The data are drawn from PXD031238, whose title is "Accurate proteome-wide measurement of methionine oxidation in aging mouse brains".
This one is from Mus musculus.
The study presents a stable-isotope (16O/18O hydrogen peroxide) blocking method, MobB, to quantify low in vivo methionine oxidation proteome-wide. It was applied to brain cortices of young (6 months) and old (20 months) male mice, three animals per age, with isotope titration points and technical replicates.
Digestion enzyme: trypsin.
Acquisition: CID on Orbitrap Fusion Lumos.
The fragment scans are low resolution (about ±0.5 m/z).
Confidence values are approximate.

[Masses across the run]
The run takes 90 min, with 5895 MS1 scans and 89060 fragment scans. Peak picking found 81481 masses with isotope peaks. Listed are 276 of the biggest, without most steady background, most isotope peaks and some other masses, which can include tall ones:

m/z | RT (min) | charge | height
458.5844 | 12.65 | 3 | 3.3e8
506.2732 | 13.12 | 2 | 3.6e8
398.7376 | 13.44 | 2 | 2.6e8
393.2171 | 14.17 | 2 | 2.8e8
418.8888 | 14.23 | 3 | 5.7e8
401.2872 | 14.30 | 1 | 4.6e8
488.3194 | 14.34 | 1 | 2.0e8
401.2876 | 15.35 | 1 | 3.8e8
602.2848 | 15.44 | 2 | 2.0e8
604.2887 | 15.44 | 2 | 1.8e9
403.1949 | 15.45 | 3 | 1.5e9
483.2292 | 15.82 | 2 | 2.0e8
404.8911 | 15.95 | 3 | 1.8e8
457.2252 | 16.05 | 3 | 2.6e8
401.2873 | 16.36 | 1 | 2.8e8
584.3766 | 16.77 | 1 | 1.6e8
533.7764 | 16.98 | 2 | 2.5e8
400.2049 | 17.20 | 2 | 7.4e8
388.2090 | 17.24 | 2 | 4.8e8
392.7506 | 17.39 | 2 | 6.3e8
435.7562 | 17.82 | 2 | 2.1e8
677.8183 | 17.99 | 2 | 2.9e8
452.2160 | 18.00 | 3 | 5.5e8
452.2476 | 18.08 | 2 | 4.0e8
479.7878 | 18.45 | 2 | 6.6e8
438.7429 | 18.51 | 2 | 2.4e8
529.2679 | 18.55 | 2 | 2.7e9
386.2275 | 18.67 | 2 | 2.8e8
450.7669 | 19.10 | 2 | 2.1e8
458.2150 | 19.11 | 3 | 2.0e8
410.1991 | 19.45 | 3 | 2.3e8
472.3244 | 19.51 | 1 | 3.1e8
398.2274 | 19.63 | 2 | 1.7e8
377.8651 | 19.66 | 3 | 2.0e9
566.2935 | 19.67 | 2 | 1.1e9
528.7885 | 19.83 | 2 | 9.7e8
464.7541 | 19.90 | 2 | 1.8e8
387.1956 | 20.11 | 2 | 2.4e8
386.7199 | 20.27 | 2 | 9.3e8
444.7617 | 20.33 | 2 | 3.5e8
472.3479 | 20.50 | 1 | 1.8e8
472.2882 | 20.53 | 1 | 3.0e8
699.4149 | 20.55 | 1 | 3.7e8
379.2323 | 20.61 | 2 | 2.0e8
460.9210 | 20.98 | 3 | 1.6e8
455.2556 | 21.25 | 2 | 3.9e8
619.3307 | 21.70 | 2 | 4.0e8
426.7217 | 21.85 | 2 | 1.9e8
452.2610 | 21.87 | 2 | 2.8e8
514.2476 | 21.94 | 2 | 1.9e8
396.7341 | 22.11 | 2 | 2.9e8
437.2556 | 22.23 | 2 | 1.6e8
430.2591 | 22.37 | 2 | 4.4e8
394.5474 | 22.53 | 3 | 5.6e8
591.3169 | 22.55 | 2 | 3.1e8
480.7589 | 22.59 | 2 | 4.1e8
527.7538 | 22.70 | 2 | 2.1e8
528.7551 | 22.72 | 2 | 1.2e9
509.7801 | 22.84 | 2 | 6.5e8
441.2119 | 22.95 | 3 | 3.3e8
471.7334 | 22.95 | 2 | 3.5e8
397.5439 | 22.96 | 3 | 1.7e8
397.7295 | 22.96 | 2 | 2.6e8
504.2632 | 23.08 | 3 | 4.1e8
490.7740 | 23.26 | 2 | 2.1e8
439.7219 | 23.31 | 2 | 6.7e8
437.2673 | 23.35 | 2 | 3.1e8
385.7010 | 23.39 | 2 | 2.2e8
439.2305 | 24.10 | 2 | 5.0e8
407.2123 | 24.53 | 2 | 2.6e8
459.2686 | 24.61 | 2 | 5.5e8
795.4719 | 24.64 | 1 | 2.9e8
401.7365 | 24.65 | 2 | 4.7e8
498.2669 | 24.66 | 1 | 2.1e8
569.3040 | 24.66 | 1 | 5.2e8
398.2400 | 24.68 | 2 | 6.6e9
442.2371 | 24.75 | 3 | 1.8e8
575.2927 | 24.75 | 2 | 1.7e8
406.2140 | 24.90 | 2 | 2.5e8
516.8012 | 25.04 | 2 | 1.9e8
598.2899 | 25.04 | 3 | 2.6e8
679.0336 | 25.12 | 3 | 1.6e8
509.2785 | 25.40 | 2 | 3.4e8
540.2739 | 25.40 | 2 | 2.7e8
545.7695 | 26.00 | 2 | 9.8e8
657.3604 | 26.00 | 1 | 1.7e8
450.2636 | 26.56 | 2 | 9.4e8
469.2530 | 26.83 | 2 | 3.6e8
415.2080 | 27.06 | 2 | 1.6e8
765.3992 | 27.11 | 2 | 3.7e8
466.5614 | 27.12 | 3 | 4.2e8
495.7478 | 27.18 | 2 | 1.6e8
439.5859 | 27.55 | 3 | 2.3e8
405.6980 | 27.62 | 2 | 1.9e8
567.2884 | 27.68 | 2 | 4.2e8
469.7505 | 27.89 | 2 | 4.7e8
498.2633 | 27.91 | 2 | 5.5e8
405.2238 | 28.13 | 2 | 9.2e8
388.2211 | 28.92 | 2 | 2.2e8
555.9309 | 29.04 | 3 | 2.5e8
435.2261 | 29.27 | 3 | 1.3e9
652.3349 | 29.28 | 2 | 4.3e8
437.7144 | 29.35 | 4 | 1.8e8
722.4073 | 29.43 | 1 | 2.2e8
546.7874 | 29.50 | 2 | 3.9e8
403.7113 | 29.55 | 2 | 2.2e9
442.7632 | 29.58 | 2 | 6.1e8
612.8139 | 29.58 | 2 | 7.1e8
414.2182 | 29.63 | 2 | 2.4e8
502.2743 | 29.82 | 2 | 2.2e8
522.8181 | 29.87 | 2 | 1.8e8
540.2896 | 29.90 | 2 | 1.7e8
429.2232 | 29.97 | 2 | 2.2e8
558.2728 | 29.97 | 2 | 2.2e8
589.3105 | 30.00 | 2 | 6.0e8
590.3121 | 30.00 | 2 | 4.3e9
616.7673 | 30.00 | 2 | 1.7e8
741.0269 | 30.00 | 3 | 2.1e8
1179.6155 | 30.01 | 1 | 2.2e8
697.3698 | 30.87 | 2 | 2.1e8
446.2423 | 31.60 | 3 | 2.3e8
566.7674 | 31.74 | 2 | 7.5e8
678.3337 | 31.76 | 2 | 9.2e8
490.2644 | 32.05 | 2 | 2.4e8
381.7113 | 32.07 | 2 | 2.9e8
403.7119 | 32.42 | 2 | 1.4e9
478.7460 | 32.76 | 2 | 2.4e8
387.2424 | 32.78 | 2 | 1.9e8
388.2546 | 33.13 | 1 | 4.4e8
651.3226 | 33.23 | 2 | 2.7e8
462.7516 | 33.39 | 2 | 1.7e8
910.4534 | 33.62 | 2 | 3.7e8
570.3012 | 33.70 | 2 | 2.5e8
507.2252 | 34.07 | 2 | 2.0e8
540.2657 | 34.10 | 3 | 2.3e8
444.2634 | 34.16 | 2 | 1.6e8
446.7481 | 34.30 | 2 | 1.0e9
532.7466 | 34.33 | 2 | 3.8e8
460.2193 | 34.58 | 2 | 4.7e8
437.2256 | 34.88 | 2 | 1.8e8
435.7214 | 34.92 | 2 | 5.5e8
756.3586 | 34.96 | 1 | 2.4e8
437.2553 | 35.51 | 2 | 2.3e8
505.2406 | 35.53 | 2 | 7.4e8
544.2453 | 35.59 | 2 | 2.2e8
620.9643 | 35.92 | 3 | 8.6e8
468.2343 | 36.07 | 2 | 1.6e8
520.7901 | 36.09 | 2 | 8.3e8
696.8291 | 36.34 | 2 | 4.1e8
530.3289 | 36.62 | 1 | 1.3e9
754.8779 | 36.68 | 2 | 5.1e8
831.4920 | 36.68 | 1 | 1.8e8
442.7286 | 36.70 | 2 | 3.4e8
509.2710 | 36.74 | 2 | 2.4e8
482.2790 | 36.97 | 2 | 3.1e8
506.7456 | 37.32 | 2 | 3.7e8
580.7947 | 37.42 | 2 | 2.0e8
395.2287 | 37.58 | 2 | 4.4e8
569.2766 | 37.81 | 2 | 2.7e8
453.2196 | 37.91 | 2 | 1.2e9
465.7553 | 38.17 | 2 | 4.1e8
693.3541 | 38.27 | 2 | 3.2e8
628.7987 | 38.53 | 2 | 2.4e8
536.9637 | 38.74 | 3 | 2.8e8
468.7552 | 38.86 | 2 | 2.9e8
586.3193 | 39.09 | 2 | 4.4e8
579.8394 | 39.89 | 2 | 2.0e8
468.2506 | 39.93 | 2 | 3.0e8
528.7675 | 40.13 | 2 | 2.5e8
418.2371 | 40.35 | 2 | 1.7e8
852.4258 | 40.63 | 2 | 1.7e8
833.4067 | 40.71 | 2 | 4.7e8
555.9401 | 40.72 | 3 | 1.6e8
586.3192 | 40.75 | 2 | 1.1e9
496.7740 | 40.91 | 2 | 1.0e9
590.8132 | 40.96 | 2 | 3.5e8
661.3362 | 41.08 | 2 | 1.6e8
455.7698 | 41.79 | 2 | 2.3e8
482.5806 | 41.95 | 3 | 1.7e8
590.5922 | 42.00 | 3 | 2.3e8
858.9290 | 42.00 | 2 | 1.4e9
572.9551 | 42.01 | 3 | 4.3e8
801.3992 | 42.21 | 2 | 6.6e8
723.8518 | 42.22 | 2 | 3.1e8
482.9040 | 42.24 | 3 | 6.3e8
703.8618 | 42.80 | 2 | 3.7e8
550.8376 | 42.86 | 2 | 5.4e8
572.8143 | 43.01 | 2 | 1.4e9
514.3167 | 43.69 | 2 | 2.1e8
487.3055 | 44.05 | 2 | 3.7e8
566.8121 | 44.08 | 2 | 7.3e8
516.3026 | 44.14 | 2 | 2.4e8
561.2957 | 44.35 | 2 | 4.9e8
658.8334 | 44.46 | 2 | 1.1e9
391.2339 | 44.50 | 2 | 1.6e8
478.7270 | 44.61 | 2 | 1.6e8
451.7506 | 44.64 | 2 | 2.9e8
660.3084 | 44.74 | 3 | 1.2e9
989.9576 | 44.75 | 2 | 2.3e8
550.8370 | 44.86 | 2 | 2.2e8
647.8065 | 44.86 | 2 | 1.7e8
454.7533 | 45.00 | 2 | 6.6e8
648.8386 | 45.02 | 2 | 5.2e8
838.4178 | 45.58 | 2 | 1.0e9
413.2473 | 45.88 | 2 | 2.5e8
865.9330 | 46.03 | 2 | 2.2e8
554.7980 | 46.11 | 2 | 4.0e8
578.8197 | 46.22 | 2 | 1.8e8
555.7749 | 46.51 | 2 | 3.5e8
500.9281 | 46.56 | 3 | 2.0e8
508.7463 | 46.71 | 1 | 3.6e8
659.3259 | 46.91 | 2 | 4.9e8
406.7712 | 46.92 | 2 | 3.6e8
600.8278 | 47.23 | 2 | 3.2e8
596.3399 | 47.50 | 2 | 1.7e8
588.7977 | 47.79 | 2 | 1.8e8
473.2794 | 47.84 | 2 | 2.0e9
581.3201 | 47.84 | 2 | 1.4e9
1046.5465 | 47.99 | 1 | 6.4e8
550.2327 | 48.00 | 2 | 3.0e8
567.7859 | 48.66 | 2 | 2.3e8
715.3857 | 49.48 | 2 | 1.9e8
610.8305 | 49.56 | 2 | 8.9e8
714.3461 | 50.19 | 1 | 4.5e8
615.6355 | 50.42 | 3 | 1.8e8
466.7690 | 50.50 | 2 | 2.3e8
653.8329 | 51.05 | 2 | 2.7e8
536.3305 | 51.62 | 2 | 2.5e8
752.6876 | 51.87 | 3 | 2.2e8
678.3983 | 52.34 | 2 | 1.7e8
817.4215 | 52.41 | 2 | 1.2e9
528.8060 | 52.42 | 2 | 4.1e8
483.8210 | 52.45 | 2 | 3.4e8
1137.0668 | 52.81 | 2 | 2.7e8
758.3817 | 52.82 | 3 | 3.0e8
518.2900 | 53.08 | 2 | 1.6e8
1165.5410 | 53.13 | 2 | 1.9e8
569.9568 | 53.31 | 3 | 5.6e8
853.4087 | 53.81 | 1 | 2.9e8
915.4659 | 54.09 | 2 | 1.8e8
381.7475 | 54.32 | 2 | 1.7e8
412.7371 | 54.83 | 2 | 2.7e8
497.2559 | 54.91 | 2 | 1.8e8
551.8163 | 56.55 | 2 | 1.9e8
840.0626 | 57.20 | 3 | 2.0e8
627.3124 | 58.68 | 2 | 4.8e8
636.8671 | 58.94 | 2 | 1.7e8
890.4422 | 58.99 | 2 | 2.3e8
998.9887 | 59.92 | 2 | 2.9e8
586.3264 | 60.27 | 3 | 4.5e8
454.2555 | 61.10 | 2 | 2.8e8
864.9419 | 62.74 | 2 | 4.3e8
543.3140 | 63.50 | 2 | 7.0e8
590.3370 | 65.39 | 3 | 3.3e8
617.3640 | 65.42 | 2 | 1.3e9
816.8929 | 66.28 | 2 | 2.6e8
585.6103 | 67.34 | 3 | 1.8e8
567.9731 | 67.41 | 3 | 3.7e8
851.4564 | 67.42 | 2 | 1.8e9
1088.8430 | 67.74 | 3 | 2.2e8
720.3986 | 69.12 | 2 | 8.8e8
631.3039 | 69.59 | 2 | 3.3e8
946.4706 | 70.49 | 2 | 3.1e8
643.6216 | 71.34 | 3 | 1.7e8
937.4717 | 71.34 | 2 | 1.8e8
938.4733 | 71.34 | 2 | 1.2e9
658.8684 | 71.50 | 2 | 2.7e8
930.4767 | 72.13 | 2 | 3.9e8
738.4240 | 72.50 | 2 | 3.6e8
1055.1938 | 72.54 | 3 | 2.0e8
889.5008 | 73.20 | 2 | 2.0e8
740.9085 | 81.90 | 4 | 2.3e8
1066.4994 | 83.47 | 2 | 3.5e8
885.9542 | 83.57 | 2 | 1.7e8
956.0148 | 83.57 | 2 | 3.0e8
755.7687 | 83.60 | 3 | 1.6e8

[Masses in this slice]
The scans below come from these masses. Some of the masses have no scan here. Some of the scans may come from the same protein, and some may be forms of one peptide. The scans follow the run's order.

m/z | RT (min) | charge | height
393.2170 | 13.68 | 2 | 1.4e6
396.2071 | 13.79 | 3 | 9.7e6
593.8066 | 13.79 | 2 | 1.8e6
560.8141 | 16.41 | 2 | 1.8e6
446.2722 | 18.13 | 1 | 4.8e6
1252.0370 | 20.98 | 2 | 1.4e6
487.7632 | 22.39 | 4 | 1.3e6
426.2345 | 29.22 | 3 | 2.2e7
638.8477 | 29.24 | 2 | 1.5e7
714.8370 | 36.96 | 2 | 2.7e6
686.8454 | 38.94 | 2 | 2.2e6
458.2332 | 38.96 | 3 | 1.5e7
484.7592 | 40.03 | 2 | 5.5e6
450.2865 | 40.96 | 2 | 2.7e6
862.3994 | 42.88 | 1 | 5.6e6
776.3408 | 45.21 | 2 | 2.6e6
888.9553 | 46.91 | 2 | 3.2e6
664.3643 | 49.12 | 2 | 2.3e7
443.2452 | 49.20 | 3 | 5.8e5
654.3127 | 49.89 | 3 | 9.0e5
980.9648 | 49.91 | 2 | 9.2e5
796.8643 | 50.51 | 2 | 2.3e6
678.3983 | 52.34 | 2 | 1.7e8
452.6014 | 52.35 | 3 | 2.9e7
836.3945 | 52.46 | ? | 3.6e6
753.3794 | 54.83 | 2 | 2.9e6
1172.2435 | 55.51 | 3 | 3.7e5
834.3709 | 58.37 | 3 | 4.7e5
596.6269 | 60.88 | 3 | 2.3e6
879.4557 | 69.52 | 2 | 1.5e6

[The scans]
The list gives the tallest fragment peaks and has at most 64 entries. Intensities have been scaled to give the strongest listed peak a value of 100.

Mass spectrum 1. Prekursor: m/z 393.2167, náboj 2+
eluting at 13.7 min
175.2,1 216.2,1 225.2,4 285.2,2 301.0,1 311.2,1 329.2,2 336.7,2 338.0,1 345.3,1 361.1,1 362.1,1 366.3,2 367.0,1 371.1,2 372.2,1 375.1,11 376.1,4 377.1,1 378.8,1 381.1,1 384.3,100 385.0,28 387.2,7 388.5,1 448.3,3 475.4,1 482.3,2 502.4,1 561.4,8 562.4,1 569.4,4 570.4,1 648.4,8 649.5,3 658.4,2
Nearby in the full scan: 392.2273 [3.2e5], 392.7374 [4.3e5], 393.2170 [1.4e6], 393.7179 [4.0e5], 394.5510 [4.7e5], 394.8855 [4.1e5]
Assigned peaks:
384.3	p-H2O 2+
385.0	p-NH3 2+
561.4	y5
648.4	y6
225.2	b2
448.3	y4
649.5	y6 isotope
562.4	y5 isotope
Top hit: HSIATTR
Certainty: 85%
Competing matches: HSSSLVR (10%)
Source protein: SANT and BTB domain regulator of class switch recombination (Sanbr, Q68FF0)

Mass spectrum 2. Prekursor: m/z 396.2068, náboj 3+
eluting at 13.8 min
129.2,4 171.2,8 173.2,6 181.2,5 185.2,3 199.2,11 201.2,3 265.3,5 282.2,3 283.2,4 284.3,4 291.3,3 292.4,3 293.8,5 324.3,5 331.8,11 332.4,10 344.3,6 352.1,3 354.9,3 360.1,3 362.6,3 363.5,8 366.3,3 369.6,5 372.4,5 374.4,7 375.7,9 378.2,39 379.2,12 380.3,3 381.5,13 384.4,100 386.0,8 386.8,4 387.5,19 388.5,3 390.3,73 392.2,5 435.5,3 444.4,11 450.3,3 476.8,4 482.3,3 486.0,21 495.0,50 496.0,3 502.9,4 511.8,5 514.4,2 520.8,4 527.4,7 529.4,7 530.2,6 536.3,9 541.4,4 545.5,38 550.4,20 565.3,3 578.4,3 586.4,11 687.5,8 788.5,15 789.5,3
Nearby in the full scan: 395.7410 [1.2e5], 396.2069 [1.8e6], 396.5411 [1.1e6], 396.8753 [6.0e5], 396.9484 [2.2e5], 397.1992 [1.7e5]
Assigned peaks:
390.3	p-H2O 3+
495.0	y10 2+
545.5	y11 2+
486.0	y10-H2O 2+
788.5	y8
586.4	y6
199.2	b2
444.4	y9 2+
536.3	y11-H2O 2+
171.2	a2
687.5	y7
529.4	y5
344.3	y7 2+
181.2	b2-H2O
293.8	y6 2+
392.2	y4
520.8	b11 2+
129.2	y1-H2O
282.2	b3-H2O
789.5	y8 isotope
482.3	b5-H2O
291.3	y3
Top hit: PTTVTTGHTGSK
Certainty: 99%
Competing matches: none found
Source protein: Calcium/calmodulin-dependent protein kinase type 1D (Camk1d, Q8BW96)

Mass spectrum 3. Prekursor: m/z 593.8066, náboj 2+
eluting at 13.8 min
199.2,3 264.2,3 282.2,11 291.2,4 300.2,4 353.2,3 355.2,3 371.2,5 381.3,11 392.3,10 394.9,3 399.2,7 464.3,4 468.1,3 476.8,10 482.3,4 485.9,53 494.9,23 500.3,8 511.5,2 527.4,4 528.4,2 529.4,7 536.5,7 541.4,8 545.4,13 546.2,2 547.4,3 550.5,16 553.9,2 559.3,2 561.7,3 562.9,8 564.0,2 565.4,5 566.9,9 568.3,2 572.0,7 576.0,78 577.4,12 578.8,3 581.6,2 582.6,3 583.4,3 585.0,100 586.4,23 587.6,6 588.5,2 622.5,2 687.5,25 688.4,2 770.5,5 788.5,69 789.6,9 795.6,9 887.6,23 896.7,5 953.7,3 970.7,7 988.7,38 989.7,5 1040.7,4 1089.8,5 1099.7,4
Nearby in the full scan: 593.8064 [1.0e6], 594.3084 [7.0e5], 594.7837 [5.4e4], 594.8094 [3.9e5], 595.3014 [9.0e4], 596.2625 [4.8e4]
Same neutral mass as scan 2, at another charge and at about the same time. The peaks in common include that scan's y3, y4, y5, y6, y7, y8, y10 2+ and y11 2+.
Assigned peaks:
585.0	p-H2O 2+
788.5	y8
485.9	y10-H2O 2+
988.7	y10
687.5	y7
494.9	y10 2+
887.6	y9
586.4	y6
545.4	y11 2+
282.2	b3-H2O
381.3	b4-H2O
392.3	y4
789.6	y8 isotope
795.6	b8
970.7	y10-H2O
529.4	y5
896.7	b9
989.7	y10 isotope
770.5	y8-H2O
1040.7	b11
482.3	b5-H2O
300.2	b3
291.2	y3
199.2	b2
583.4	b6-H2O
953.7	b10
394.9	y8 2+
688.4	y7 isotope
568.3	y6-H2O
511.5	y5-H2O
Top hit: PTTVTTGHTGSK
Certainty: 99%
Competing matches: none found
Source protein: Calcium/calmodulin-dependent protein kinase type 1D (Camk1d, Q8BW96)

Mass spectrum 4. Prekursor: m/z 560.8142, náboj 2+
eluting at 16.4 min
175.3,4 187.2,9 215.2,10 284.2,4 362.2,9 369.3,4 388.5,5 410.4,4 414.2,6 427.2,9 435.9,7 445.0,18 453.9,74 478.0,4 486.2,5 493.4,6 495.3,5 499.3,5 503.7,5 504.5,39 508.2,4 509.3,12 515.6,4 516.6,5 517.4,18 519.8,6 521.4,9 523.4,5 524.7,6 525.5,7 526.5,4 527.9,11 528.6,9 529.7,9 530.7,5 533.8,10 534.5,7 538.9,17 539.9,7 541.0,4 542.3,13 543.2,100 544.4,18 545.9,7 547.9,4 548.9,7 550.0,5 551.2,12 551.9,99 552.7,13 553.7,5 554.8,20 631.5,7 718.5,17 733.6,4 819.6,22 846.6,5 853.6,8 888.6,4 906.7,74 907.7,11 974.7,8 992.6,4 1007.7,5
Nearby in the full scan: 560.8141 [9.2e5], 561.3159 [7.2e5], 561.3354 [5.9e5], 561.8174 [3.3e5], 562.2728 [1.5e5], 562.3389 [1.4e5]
Assigned peaks:
551.9	p-H2O 2+
453.9	y8 2+
906.7	y8
504.5	y9 2+
819.6	y7
517.4	y4
445.0	y8-H2O 2+
718.5	y6
907.7	y8 isotope
215.2	b2
187.2	a2
974.7	b9
631.5	y5
1007.7	y9
388.5	y3
846.6	b8
284.2	b3-H2O
888.6	y8-H2O
410.4	y7 2+
Top hit: LTSTSNELKK
Certainty: 99%
Competing matches: none found
Source protein: UV radiation resistance-associated protein (Uvrag, Q8K245)

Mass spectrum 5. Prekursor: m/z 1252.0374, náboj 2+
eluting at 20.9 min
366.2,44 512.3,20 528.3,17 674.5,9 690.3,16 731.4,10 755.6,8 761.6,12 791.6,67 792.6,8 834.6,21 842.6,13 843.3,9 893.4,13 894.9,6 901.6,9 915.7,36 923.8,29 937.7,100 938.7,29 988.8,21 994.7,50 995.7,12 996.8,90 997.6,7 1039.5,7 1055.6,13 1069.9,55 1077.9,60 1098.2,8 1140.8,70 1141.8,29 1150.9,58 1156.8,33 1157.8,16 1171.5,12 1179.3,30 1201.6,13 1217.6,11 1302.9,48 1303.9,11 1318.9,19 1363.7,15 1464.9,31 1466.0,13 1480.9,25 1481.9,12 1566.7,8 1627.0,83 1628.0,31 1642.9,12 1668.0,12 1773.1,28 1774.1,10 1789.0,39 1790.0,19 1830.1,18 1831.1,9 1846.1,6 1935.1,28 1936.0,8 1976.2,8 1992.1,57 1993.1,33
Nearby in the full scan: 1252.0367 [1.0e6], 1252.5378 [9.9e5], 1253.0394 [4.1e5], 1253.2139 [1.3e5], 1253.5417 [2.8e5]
Assigned peaks: nothing assigned
Top hit: unknown

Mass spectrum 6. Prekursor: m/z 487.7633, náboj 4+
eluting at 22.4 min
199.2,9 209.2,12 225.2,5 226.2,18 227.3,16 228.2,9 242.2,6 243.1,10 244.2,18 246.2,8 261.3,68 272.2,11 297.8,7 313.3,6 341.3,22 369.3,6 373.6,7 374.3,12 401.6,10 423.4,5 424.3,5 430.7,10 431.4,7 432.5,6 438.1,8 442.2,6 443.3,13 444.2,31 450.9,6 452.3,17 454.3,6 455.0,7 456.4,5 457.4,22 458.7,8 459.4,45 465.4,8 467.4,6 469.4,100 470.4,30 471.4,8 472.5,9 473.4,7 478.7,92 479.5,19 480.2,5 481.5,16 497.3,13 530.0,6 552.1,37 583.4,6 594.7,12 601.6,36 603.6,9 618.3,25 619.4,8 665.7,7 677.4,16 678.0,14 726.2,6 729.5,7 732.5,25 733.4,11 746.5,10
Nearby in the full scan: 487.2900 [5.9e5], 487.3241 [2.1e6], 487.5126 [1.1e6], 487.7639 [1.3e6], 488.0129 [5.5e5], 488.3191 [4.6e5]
Assigned peaks:
552.1	b10 2+
601.6	b11 2+
444.2	b12 3+
618.3	y5
341.3	a3
244.2	a2
452.3	y12 3+
677.4	y12 2+
497.3	b4
272.2	b2
746.5	y6
619.4	y5 isotope
246.2	y2
665.7	b12 2+
726.2	y13 2+
369.3	b3
Top hit: DRPQPPSKPVVQQEDVK picked at isotope +1
Certainty: 99%
Competing matches: none found
Source protein: Protein sidekick-2 (Sdk2, Q6V4S5)

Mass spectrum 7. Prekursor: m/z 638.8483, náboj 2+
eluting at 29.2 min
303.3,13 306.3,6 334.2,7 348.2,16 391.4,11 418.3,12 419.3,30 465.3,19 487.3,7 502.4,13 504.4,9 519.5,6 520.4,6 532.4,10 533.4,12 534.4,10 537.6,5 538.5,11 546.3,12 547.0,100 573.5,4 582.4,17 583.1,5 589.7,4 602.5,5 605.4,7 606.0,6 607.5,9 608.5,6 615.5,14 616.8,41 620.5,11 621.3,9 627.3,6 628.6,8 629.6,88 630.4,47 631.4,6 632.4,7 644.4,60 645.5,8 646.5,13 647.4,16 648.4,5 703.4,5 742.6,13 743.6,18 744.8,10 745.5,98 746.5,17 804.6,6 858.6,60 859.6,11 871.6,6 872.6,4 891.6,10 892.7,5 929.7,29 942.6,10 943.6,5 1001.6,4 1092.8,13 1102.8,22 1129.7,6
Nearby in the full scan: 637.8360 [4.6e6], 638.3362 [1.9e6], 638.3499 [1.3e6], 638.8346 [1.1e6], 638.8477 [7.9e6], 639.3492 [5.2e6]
Assigned peaks:
547.0	y9 2+
745.5	y6
629.6	p-H2O 2+
644.4	y5
858.6	y7
419.3	b4
929.7	y8
1102.8	b10
465.3	y8 2+
746.5	y6 isotope
582.4	y10 2+
348.2	b3
615.5	b6-H2O
1092.8	y9
418.3	y3
859.6	b8
391.4	a4
532.4	b5
504.4	a5
645.5	y5 isotope
Top hit: LAYAITPEKDR
Certainty: 99%
Competing matches: none found
Source protein: Sodium-dependent dopamine transporter (Slc6a3, Q61327)

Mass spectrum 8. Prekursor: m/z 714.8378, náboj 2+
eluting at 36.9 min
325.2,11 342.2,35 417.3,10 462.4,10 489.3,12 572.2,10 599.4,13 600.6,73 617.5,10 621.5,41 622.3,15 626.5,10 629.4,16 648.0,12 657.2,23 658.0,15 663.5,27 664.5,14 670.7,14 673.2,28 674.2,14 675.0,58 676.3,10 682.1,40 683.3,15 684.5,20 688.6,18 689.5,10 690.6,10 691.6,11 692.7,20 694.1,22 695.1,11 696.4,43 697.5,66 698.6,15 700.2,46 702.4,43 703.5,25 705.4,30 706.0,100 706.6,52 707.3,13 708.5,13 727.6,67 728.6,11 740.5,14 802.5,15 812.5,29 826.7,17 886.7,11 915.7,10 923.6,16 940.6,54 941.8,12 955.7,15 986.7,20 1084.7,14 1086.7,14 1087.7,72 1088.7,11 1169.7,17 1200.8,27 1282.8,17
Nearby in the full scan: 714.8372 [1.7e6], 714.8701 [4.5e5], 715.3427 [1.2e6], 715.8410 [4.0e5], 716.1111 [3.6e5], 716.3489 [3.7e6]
Assigned peaks:
342.2	b3
663.5	y6
664.5	y6 isotope
599.4	b5-H2O
489.3	b4
325.2	b3-NH3
462.4	y4
617.5	b5
Top hit: NNLFQM[Oxidation]SNSDIK picked at isotope +2
Certainty: 65%
Competing matches: none found
Source protein: Transmembrane anterior posterior transformation protein 1 (Tapt1, Q4VBD2), if the peptide is right

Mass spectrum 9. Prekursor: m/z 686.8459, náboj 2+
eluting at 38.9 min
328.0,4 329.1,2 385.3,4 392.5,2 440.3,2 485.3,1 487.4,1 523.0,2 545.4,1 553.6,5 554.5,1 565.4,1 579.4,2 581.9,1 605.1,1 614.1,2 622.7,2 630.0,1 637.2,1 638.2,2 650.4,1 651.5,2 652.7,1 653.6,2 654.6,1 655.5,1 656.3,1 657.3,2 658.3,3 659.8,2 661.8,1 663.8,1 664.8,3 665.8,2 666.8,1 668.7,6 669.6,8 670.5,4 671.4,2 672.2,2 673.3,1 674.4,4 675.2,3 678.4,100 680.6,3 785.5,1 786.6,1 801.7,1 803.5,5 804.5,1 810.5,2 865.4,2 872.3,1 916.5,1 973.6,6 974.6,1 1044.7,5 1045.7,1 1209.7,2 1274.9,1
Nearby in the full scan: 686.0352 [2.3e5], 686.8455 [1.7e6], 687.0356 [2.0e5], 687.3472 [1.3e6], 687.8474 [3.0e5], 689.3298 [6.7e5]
Assigned peaks:
973.6	y8
803.5	y6
553.6	b6-NH3
1044.7	y9
674.4	y5
523.0	y9 2+
440.3	b5-NH3
657.3	y5-NH3
974.6	y8 isotope
554.5	b6-NH3 isotope
804.5	y6 isotope
1045.7	y9 isotope
Top hit: QSIAGLEENFHK
Certainty: 99%
Competing matches: none found
Source protein: Myc box-dependent-interacting protein 1 (Bin1, O08539)

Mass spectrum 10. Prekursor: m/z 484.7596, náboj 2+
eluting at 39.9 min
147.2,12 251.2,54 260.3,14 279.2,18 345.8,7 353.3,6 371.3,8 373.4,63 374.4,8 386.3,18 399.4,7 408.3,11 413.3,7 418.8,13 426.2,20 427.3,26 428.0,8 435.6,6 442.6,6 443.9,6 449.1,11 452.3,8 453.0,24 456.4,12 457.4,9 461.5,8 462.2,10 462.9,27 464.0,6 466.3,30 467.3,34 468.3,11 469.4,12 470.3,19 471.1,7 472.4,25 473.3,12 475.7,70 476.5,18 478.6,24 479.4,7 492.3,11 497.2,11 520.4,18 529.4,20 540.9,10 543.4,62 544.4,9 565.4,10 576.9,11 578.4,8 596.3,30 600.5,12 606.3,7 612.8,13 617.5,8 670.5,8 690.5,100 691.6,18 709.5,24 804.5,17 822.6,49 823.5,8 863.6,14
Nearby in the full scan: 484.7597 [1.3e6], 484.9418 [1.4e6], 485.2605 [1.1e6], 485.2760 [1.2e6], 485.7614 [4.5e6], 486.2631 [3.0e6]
Assigned peaks:
690.5	y6
475.7	p-H2O 2+
373.4	y3
543.4	y5
251.2	a2
822.6	b7
596.3	b5
427.3	y7 2+
472.4	y4
709.5	b6
426.2	b3
279.2	b2
691.6	y6 isotope
804.5	b7-H2O
260.3	y2
147.2	y1
497.2	b4
408.3	b3-H2O
544.4	y5 isotope
823.5	b7 isotope
374.4	y3 isotope
578.4	b5-H2O
345.8	y6 2+
Top hit: DYM[Oxidation]AVLIK
Certainty: 99%
Competing matches: none found
Source protein: Contactin-associated protein 1 (Cntnap1, O54991)

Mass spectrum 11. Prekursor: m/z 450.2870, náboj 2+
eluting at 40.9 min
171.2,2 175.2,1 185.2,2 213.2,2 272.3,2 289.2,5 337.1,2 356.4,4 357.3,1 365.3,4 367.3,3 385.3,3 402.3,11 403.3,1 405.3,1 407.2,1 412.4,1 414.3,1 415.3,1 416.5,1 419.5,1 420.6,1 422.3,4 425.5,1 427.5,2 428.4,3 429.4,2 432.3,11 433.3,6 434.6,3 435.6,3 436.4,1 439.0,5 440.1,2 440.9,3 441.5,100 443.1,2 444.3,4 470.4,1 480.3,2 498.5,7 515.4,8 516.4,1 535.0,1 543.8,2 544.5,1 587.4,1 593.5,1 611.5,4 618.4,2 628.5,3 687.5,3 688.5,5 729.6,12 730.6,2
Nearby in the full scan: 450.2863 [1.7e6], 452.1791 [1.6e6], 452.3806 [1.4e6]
Assigned peaks:
441.5	p-H2O 2+
729.6	y6
402.3	y3
515.4	y4
498.5	b5
289.2	y2
365.3	y6 2+
367.3	b4-H2O
628.5	y5
480.3	b5-H2O
171.2	b2
730.6	y6 isotope
403.3	y3 isotope
516.4	y4 isotope
Top hit: VATLLLNR
Certainty: 99%
Competing matches: none found
Source protein: Ankyrin-2 (Ank2, Q8C8R3) (or a close relative)

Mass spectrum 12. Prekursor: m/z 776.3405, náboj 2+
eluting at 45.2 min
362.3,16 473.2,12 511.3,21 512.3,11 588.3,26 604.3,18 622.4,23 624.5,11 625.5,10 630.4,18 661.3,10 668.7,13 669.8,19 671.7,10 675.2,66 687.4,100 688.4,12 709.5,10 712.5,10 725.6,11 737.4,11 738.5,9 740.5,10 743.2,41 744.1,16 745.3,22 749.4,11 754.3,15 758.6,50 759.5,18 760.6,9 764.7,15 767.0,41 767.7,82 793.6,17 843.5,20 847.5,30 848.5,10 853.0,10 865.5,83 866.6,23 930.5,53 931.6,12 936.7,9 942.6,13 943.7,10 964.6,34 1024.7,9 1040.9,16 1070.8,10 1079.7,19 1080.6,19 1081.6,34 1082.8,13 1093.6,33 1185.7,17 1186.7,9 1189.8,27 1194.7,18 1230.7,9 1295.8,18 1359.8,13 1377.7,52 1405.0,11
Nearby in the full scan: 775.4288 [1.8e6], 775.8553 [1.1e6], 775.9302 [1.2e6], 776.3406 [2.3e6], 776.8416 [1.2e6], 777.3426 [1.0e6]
Assigned peaks:
687.4	y5
865.5	b9
767.7	p-H2O 2+
930.5	y8
1377.7	b13
964.6	b10
1093.6	y9
847.5	b9-H2O
588.3	y4
866.6	b9 isotope
622.4	b6
843.5	y7
1079.7	b11
1295.8	y11
1194.7	y10
604.3	b6-H2O
1359.8	b13-H2O
473.2	y3
931.6	y8 isotope
688.4	y5 isotope
749.4	b8-NH3
709.5	b7
712.5	y12 2+
1230.7	b12
Top hit: AGQTTYSGVVDC[+47.9847]FR
Certainty: 40%
Competing matches: none found
Source protein: Electrogenic aspartate/glutamate antiporter SLC25A12, mitochondrial (Slc25a12, Q8BH59), if the peptide is right

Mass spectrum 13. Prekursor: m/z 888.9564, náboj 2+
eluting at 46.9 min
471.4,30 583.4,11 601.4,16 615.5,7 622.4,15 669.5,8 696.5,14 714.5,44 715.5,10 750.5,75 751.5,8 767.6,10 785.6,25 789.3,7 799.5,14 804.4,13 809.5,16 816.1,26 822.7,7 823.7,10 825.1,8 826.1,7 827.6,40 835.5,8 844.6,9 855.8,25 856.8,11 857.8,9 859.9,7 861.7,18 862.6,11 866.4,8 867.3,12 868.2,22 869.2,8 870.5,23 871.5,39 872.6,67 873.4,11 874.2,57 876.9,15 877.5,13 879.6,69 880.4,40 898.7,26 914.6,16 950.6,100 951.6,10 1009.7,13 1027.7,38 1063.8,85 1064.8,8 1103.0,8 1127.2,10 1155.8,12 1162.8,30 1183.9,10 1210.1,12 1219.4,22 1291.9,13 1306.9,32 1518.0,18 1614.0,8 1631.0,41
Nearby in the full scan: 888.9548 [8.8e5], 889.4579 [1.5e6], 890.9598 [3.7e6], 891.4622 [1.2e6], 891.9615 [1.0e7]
Assigned peaks:
950.6	y8
1063.8	y9
750.5	y6
879.6	y7
714.5	b7
1631.0	b15
827.6	b8
1027.7	b10
1306.9	b12
471.4	y4
1162.8	y10
816.1	b15 2+
898.7	b9
1518.0	b14
809.5	b8-H2O
622.4	y5
696.5	b7-H2O
1009.7	b10-H2O
1291.9	y11
1155.8	b11
951.6	y8 isotope
715.5	b7 isotope
751.5	y6 isotope
1614.0	b15-NH3
1064.8	y9 isotope
789.3	y14 2+
615.5	b6
Top hit: ISGDLEVLAEKC[+47.9847]PNLK
Certainty: 40%
Competing matches: none found
Source protein: Acidic leucine-rich nuclear phosphoprotein 32 family member A (Anp32a, O35381) (or a close relative), if the peptide is right

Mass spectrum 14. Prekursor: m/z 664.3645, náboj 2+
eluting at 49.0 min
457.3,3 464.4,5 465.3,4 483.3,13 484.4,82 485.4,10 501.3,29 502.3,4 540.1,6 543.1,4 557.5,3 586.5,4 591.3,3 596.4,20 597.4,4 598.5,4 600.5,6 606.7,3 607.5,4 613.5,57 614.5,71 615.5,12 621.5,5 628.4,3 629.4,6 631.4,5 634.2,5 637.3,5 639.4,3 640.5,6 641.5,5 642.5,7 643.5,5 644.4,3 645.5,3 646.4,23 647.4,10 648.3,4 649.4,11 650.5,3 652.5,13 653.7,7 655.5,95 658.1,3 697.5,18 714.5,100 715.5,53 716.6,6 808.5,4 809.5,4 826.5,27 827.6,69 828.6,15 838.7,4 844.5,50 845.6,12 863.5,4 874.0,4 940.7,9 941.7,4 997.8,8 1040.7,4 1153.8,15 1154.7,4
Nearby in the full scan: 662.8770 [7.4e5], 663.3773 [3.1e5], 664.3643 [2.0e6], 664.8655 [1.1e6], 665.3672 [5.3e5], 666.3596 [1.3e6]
Assigned peaks:
714.5	y6
655.5	p-H2O 2+
484.4	y4
614.5	b7
827.6	y7
613.5	y5
844.5	b9
501.3	b6
826.5	b9-H2O
596.4	b7-H2O or y5-NH3
697.5	y6-NH3 or b8-H2O
828.6	y7 isotope
1153.8	b12
483.3	b6-H2O
615.5	b7 isotope
845.6	b9 isotope
485.4	y4 isotope
940.7	y8
997.8	y9
600.5	y11 2+
1040.7	b11
809.5	y7-H2O
502.3	b6 isotope
586.5	a7
1154.7	b12 isotope
Top hit: GADSGLLTEPVIR
Certainty: 99%
Competing matches: none found
Source protein: Ankyrin-2 (Ank2, Q8C8R3)

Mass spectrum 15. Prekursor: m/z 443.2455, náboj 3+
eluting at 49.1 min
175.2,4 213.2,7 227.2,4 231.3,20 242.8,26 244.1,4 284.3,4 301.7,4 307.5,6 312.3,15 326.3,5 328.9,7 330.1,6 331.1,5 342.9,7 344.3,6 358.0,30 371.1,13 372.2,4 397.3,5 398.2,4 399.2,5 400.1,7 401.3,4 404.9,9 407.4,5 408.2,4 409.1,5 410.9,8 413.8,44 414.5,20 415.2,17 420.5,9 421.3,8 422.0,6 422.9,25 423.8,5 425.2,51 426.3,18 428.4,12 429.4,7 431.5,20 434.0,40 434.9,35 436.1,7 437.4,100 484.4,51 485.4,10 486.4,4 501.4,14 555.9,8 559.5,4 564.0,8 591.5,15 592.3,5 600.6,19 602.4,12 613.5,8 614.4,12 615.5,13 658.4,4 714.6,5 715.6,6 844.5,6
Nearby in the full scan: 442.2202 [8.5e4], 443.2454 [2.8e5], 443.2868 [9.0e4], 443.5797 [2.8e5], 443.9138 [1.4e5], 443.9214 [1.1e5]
Same neutral mass as scan 14, in a different charge state and at about the same time. Recurring here: scan 14's b6, b7, b9, y4, y5, y6 and y11 2+.
Assigned peaks:
437.4	p-H2O 3+
484.4	y4
358.0	y6 2+
422.9	b9 2+
414.5	y7 2+
600.6	y11 2+
591.5	y11-H2O 2+
501.4	b6
614.4	b7
485.4	y4 isotope
613.5	y5
715.6	b8
844.5	b9
714.6	y6
175.2	y1
244.1	b3
Top hit: GADSGLLTEPVIR
Certainty: 99%
Competing matches: none found
Source protein: Ankyrin-2 (Ank2, Q8C8R3)

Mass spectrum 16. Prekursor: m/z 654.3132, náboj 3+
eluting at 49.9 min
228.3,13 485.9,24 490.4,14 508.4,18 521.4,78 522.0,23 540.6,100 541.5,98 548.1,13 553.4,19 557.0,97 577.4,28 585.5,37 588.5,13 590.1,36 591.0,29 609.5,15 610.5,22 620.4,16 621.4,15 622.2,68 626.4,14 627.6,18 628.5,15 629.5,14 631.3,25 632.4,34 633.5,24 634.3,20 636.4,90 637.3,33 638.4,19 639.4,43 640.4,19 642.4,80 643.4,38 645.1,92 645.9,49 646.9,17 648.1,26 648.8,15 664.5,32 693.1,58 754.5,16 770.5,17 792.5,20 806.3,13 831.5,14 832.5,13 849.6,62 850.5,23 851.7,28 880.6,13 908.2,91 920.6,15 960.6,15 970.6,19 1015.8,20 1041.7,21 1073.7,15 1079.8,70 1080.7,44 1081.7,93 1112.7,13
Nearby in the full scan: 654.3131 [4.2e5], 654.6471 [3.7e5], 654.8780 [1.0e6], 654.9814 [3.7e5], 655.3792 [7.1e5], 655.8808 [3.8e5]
Assigned peaks:
557.0	b11 2+
908.2	b18 2+
642.4	b6
521.4	b10 2+
849.6	y8
693.1	b14 2+
643.4	b6 isotope
585.5	b12 2+
664.5	y6
851.7	b17 2+
577.4	y5
485.9	b9 2+
850.5	y8 isotope
1041.7	b10
792.5	y7
970.6	b9
770.5	b7
920.6	y9
831.5	y8-H2O
490.4	y4
1112.7	b11
548.1	b11-H2O 2+
228.3	a3
Top hit: TPGSWLQAEAAGQSSDDIK
Certainty: 99%
Competing matches: none found
Source protein: WAS/WASL-interacting protein family member 3 (Wipf3, P0C7L0)

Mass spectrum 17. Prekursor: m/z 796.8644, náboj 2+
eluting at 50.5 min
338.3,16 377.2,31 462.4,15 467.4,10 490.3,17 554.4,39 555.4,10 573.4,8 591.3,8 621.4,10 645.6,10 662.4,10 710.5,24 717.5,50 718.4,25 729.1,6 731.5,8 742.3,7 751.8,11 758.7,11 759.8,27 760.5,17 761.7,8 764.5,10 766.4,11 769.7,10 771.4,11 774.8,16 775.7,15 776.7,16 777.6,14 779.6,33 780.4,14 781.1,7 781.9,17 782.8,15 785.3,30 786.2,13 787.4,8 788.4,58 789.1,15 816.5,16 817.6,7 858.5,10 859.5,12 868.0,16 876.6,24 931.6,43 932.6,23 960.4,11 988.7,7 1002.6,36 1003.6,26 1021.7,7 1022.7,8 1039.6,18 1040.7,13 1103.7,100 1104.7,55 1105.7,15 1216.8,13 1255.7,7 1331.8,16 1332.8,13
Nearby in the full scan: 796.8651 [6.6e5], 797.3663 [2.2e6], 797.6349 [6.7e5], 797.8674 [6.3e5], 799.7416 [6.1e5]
Assigned peaks:
1103.7	y9
788.4	p-H2O 2+
1104.7	y9 isotope
717.5	y5
931.6	y7
554.4	y4
1002.6	y8
377.2	b3
1003.6	y8 isotope
718.4	y5 isotope
876.6	b8
932.6	y7 isotope
1039.6	b9
490.3	b4
1331.8	y11
816.5	y6
338.3	y2
462.4	a4
1332.8	y11 isotope
1216.8	y10
1040.7	b9 isotope
859.5	b8-NH3
467.4	y3
555.4	y4 isotope
858.5	b8-H2O
662.4	b6
573.4	b5-H2O
1022.7	b9-NH3
591.3	b5
1255.7	b11
1021.7	b9-H2O
817.6	y6 isotope
Top hit: FNDITADVYSEYR
Certainty: 99%
Competing matches: none found
Source protein: Transmembrane anterior posterior transformation protein 1 (Tapt1, Q4VBD2)

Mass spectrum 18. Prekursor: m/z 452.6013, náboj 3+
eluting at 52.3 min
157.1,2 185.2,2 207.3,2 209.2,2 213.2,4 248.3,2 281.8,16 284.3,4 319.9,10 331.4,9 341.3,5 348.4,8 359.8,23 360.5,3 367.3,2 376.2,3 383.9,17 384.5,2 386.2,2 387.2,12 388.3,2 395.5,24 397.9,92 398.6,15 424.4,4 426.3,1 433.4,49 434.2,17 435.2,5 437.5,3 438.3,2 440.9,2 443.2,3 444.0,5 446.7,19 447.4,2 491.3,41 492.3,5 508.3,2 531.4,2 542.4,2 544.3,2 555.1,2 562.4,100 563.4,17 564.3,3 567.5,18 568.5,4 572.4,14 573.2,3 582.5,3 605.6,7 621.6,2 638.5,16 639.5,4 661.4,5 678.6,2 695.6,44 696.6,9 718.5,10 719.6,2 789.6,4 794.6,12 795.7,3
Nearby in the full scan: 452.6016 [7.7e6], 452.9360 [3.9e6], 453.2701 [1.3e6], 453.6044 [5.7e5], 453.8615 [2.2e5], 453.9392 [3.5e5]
Assigned peaks:
562.4	y5
397.9	b8 2+
433.4	b9 2+
695.6	b7
491.3	y4
395.5	y8 2+
359.8	y7 2+
446.7	p-H2O 3+
567.5	b5
563.4	y5 isotope
638.5	b6
281.8	y5 2+
572.4	y11 2+
794.6	b8
319.9	b6 2+
718.5	y7
696.6	b7 isotope
331.4	y6 2+
348.4	b7 2+
605.6	b12 2+
492.3	y4 isotope
341.3	b3
661.4	y6
789.6	y8
568.5	b5 isotope
213.2	b2
639.5	b6 isotope
424.4	b9-H2O 2+
795.7	b8 isotope
376.2	y3
248.3	y2
185.2	a2
719.6	y7 isotope
Top hit: IVQLLAGVADQTK
Certainty: 99%
Competing matches: none found
Source protein: Electrogenic aspartate/glutamate antiporter SLC25A12, mitochondrial (Slc25a12, Q8BH59)

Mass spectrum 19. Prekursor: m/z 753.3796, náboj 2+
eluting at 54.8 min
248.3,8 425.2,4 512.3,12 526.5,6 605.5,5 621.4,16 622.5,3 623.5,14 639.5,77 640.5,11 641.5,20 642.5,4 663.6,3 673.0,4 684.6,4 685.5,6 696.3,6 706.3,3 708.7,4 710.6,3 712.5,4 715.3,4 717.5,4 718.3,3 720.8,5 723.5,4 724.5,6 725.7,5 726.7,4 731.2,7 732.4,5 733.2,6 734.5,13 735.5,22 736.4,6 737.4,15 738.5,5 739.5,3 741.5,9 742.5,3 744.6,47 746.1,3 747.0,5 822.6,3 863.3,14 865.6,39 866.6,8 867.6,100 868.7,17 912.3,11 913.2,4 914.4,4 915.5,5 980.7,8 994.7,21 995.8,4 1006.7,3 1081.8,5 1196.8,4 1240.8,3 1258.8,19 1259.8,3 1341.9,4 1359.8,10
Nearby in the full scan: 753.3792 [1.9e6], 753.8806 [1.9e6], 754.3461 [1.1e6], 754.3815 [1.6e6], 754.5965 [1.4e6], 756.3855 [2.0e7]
Assigned peaks:
867.6	y7
639.5	b6
744.6	p-H2O 2+
865.6	b8
735.5	b7-NH3
994.7	b9
641.5	y5
1258.8	b11
868.7	y7 isotope
621.4	b6-H2O
737.4	y6-NH3
623.5	y5-H2O
734.5	b7-H2O
512.3	y4
640.5	b6 isotope
1359.8	b12
248.3	y2
980.7	y8
866.6	b8 isotope
724.5	a7
526.5	b5
738.5	y6-NH3 isotope
1081.8	y9
1196.8	y10
1341.9	b12-H2O
642.5	y5 isotope
995.8	b9 isotope
1240.8	b11-H2O
1259.8	b11 isotope
622.5	b6-H2O isotope
Top hit: HATDTILIEC[+47.9847]LTK
Certainty: 40%
Competing matches: none found
Source protein: Ankyrin-2 (Ank2, Q8C8R3), if the peptide is right

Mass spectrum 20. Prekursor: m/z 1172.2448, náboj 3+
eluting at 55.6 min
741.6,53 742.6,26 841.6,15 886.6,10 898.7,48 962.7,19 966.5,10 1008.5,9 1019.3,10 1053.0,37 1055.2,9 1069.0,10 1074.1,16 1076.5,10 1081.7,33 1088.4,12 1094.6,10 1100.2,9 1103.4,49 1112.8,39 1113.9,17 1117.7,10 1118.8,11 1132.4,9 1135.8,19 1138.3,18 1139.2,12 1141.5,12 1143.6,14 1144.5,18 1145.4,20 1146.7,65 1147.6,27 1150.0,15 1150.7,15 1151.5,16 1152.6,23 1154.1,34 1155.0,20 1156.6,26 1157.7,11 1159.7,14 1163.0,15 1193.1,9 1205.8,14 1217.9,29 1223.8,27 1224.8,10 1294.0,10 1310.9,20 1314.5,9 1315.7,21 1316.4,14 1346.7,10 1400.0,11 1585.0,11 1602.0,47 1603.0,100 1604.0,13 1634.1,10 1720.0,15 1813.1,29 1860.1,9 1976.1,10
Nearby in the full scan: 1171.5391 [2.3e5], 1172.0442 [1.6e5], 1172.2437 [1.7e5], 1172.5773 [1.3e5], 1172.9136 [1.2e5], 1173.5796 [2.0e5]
Assigned peaks:
1146.7	y22 2+
1103.4	y21 2+
898.7	y17 2+
1112.8	y10
1081.7	b11
1217.9	y24 2+
1223.8	b13
1152.6	b12
1310.9	b14
962.7	y18 2+
1113.9	y10 isotope
1720.0	b18
1205.8	b13-H2O
1019.3	y19 2+
1224.8	b13 isotope
886.6	y8
Top hit: EGTPGLQDSPVAASPALQGPDPTSEPEPEVVVTSR
Certainty: 90%
Competing matches: none found
Source protein: NAC-alpha domain-containing protein 1 (Nacad, Q5SWP3)

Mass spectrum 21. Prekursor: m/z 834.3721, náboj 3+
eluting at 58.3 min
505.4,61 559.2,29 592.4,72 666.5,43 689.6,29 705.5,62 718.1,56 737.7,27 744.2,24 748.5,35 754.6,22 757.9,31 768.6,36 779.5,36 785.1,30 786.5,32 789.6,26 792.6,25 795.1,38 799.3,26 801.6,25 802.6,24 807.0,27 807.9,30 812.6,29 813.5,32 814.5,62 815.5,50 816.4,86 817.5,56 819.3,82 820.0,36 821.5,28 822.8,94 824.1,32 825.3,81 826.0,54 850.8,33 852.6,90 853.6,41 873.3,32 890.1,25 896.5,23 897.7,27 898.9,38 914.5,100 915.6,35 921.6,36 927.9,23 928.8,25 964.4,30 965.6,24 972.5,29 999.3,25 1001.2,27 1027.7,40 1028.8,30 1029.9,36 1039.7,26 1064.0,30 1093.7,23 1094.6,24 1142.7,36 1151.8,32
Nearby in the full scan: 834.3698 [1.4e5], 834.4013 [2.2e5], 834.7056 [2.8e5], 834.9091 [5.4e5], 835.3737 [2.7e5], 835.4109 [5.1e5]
Assigned peaks:
914.5	b10
852.6	y8
592.4	y6
705.5	y7
505.4	y5
853.6	y8 isotope
1027.7	b21 2+ or b11
898.9	b18 2+
1142.7	b23 2+ or b12
915.6	b10 isotope
559.2	b6 or y10 2+
890.1	b18-H2O 2+
999.3	b20 2+
965.6	y9
896.5	b10-H2O
Top hit: AEGSDVANAVLDGADC[+47.9847]IM[+15.9949]LSGETAK
Certainty: 35%
Competing matches: none found
Source protein: Pyruvate kinase PKM (Pkm, P52480), if the peptide is right

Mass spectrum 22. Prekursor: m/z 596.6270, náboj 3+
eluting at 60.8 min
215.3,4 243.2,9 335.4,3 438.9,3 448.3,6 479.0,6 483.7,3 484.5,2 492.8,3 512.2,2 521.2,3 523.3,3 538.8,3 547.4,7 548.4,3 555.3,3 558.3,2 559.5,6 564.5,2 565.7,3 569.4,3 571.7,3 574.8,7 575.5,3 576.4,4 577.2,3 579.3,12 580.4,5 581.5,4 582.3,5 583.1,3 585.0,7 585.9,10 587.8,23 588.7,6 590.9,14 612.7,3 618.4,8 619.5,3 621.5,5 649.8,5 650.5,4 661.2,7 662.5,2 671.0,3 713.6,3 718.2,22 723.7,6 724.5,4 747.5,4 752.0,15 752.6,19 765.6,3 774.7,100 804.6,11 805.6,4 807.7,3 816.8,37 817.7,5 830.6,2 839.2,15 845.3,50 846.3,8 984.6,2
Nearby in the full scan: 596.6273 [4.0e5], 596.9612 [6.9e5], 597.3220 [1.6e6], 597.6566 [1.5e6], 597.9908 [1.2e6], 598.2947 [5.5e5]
Assigned peaks:
845.3	y16 2+
816.8	y15 2+
752.0	y14 2+
590.9	p-H2O 3+
804.6	y8
618.4	y6
547.4	y5
448.3	y4
747.5	y7
805.6	y8 isotope
548.4	y5 isotope
335.4	y3
Top hit: VGEGFEETLGEAVISTK + a sodium ion in place of a proton (+21.982 Da) (site open)
Certainty: 45%
Competing matches: VGEGFEETLGEAVLSTK and a sodium ion in place of a proton (+21.982 Da), position not fixed by the fragments (45%)
Source protein: Alpha-internexin (Ina, P46660)

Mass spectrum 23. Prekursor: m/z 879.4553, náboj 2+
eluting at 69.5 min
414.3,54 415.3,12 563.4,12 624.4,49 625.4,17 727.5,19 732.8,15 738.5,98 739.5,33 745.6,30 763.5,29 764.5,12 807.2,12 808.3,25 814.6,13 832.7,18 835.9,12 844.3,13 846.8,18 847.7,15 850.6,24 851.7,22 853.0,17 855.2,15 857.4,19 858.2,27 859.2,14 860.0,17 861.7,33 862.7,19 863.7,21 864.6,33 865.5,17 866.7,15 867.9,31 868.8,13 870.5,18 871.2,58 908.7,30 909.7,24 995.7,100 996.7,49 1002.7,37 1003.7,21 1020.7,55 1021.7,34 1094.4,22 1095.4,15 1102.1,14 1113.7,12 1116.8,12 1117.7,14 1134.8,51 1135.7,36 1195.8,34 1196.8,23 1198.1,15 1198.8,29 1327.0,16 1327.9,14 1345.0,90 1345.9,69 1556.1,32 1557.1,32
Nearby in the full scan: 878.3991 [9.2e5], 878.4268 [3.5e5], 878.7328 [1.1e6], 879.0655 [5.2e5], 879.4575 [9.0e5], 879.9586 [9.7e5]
Assigned peaks:
995.7	y10
738.5	y7
1345.0	b14
1345.9	b14 isotope
1020.7	b11
414.3	y4
1134.8	b12
624.4	y6
996.7	y10 isotope
1002.7	b11-H2O
1135.7	b12 isotope
1195.8	y12
1021.7	b11 isotope
739.5	y7 isotope
1557.1	b16 isotope
1556.1	b16
908.7	y9
745.6	b8-H2O
763.5	b8
850.6	b9
1196.8	y12 isotope
1003.7	b11-H2O isotope
870.5	p-H2O 2+
832.7	b9-H2O
625.4	y6 isotope
1327.0	b14-H2O
1117.7	b12-NH3
1327.9	b14-H2O isotope
1116.8	b12-H2O
764.5	b8 isotope
563.4	b6
415.3	y4 isotope
Top hit: FSTGGLSISGLNPLPNPS
Certainty: 90%
Competing matches: none found
Source protein: Alpha-internexin (Ina, P46660)

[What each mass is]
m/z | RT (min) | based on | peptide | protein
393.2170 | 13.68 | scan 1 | HSIATTR | Sanbr
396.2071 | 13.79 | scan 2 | PTTVTTGHTGSK | Camk1d
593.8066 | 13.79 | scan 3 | PTTVTTGHTGSK | Camk1d
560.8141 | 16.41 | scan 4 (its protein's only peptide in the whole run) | LTSTSNELKK | Uvrag (rests on one peptide)
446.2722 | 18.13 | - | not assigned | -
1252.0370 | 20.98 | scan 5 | not assigned | -
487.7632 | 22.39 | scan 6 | DRPQPPSKPVVQQEDVK picked at isotope +1 | Sdk2
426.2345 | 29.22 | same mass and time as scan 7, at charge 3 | LAYAITPEKDR | Slc6a3
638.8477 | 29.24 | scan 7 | LAYAITPEKDR | Slc6a3
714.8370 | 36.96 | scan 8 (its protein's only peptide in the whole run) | NNLFQM[Oxidation]SNSDIK picked at isotope +2 (uncertain) | Tapt1, if the peptide is right (rests on one peptide)
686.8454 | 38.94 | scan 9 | QSIAGLEENFHK | Bin1
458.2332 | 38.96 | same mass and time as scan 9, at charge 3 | QSIAGLEENFHK | Bin1
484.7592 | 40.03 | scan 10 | DYM[Oxidation]AVLIK | Cntnap1
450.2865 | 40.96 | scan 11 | VATLLLNR | Ank2 (or a close relative)
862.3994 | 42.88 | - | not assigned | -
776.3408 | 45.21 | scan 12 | AGQTTYSGVVDC[+47.9847]FR (only a guess) | Slc25a12, if the peptide is right
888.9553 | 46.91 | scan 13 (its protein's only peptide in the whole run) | ISGDLEVLAEKC[+47.9847]PNLK (only a guess) | Anp32a (or a close relative), if the peptide is right (rests on one peptide)
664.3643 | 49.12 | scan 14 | GADSGLLTEPVIR | Ank2
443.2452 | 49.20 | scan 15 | GADSGLLTEPVIR | Ank2
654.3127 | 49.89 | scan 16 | TPGSWLQAEAAGQSSDDIK | Wipf3
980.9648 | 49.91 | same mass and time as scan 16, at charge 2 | TPGSWLQAEAAGQSSDDIK | Wipf3
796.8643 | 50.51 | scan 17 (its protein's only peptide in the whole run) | FNDITADVYSEYR | Tapt1 (rests on one peptide)
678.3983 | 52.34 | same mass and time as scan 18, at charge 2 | IVQLLAGVADQTK | Slc25a12
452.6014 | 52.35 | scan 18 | IVQLLAGVADQTK | Slc25a12
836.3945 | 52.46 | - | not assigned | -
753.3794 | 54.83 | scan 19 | HATDTILIEC[+47.9847]LTK (only a guess) | Ank2, if the peptide is right
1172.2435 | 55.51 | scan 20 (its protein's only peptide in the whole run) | EGTPGLQDSPVAASPALQGPDPTSEPEPEVVVTSR | Nacad (rests on one peptide)
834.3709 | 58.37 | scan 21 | AEGSDVANAVLDGADC[+47.9847]IM[+15.9949]LSGETAK (only a guess) | Pkm, if the peptide is right
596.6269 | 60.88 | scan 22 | VGEGFEETLGEAVISTK, carrying a sodium ion in place of a proton (+21.982 Da) at an undetermined site (I or L uncertain) | Ina
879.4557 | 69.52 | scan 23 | FSTGGLSISGLNPLPNPS | Ina

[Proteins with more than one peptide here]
- Scans 11, 14 and 15: 2 peptides of Ankyrin-2 (Ank2, Q8C8R3). These scans cover residues 248-255 and 2636-2648 of its 3898 residues. 1 of the peptides could also come from a close relative. Scan 19 may belong here too.
- Scans 22 and 23: 2 peptides of Alpha-internexin (Ina, P46660). These scans cover residues 407-424 and 468-484 of its 501 residues.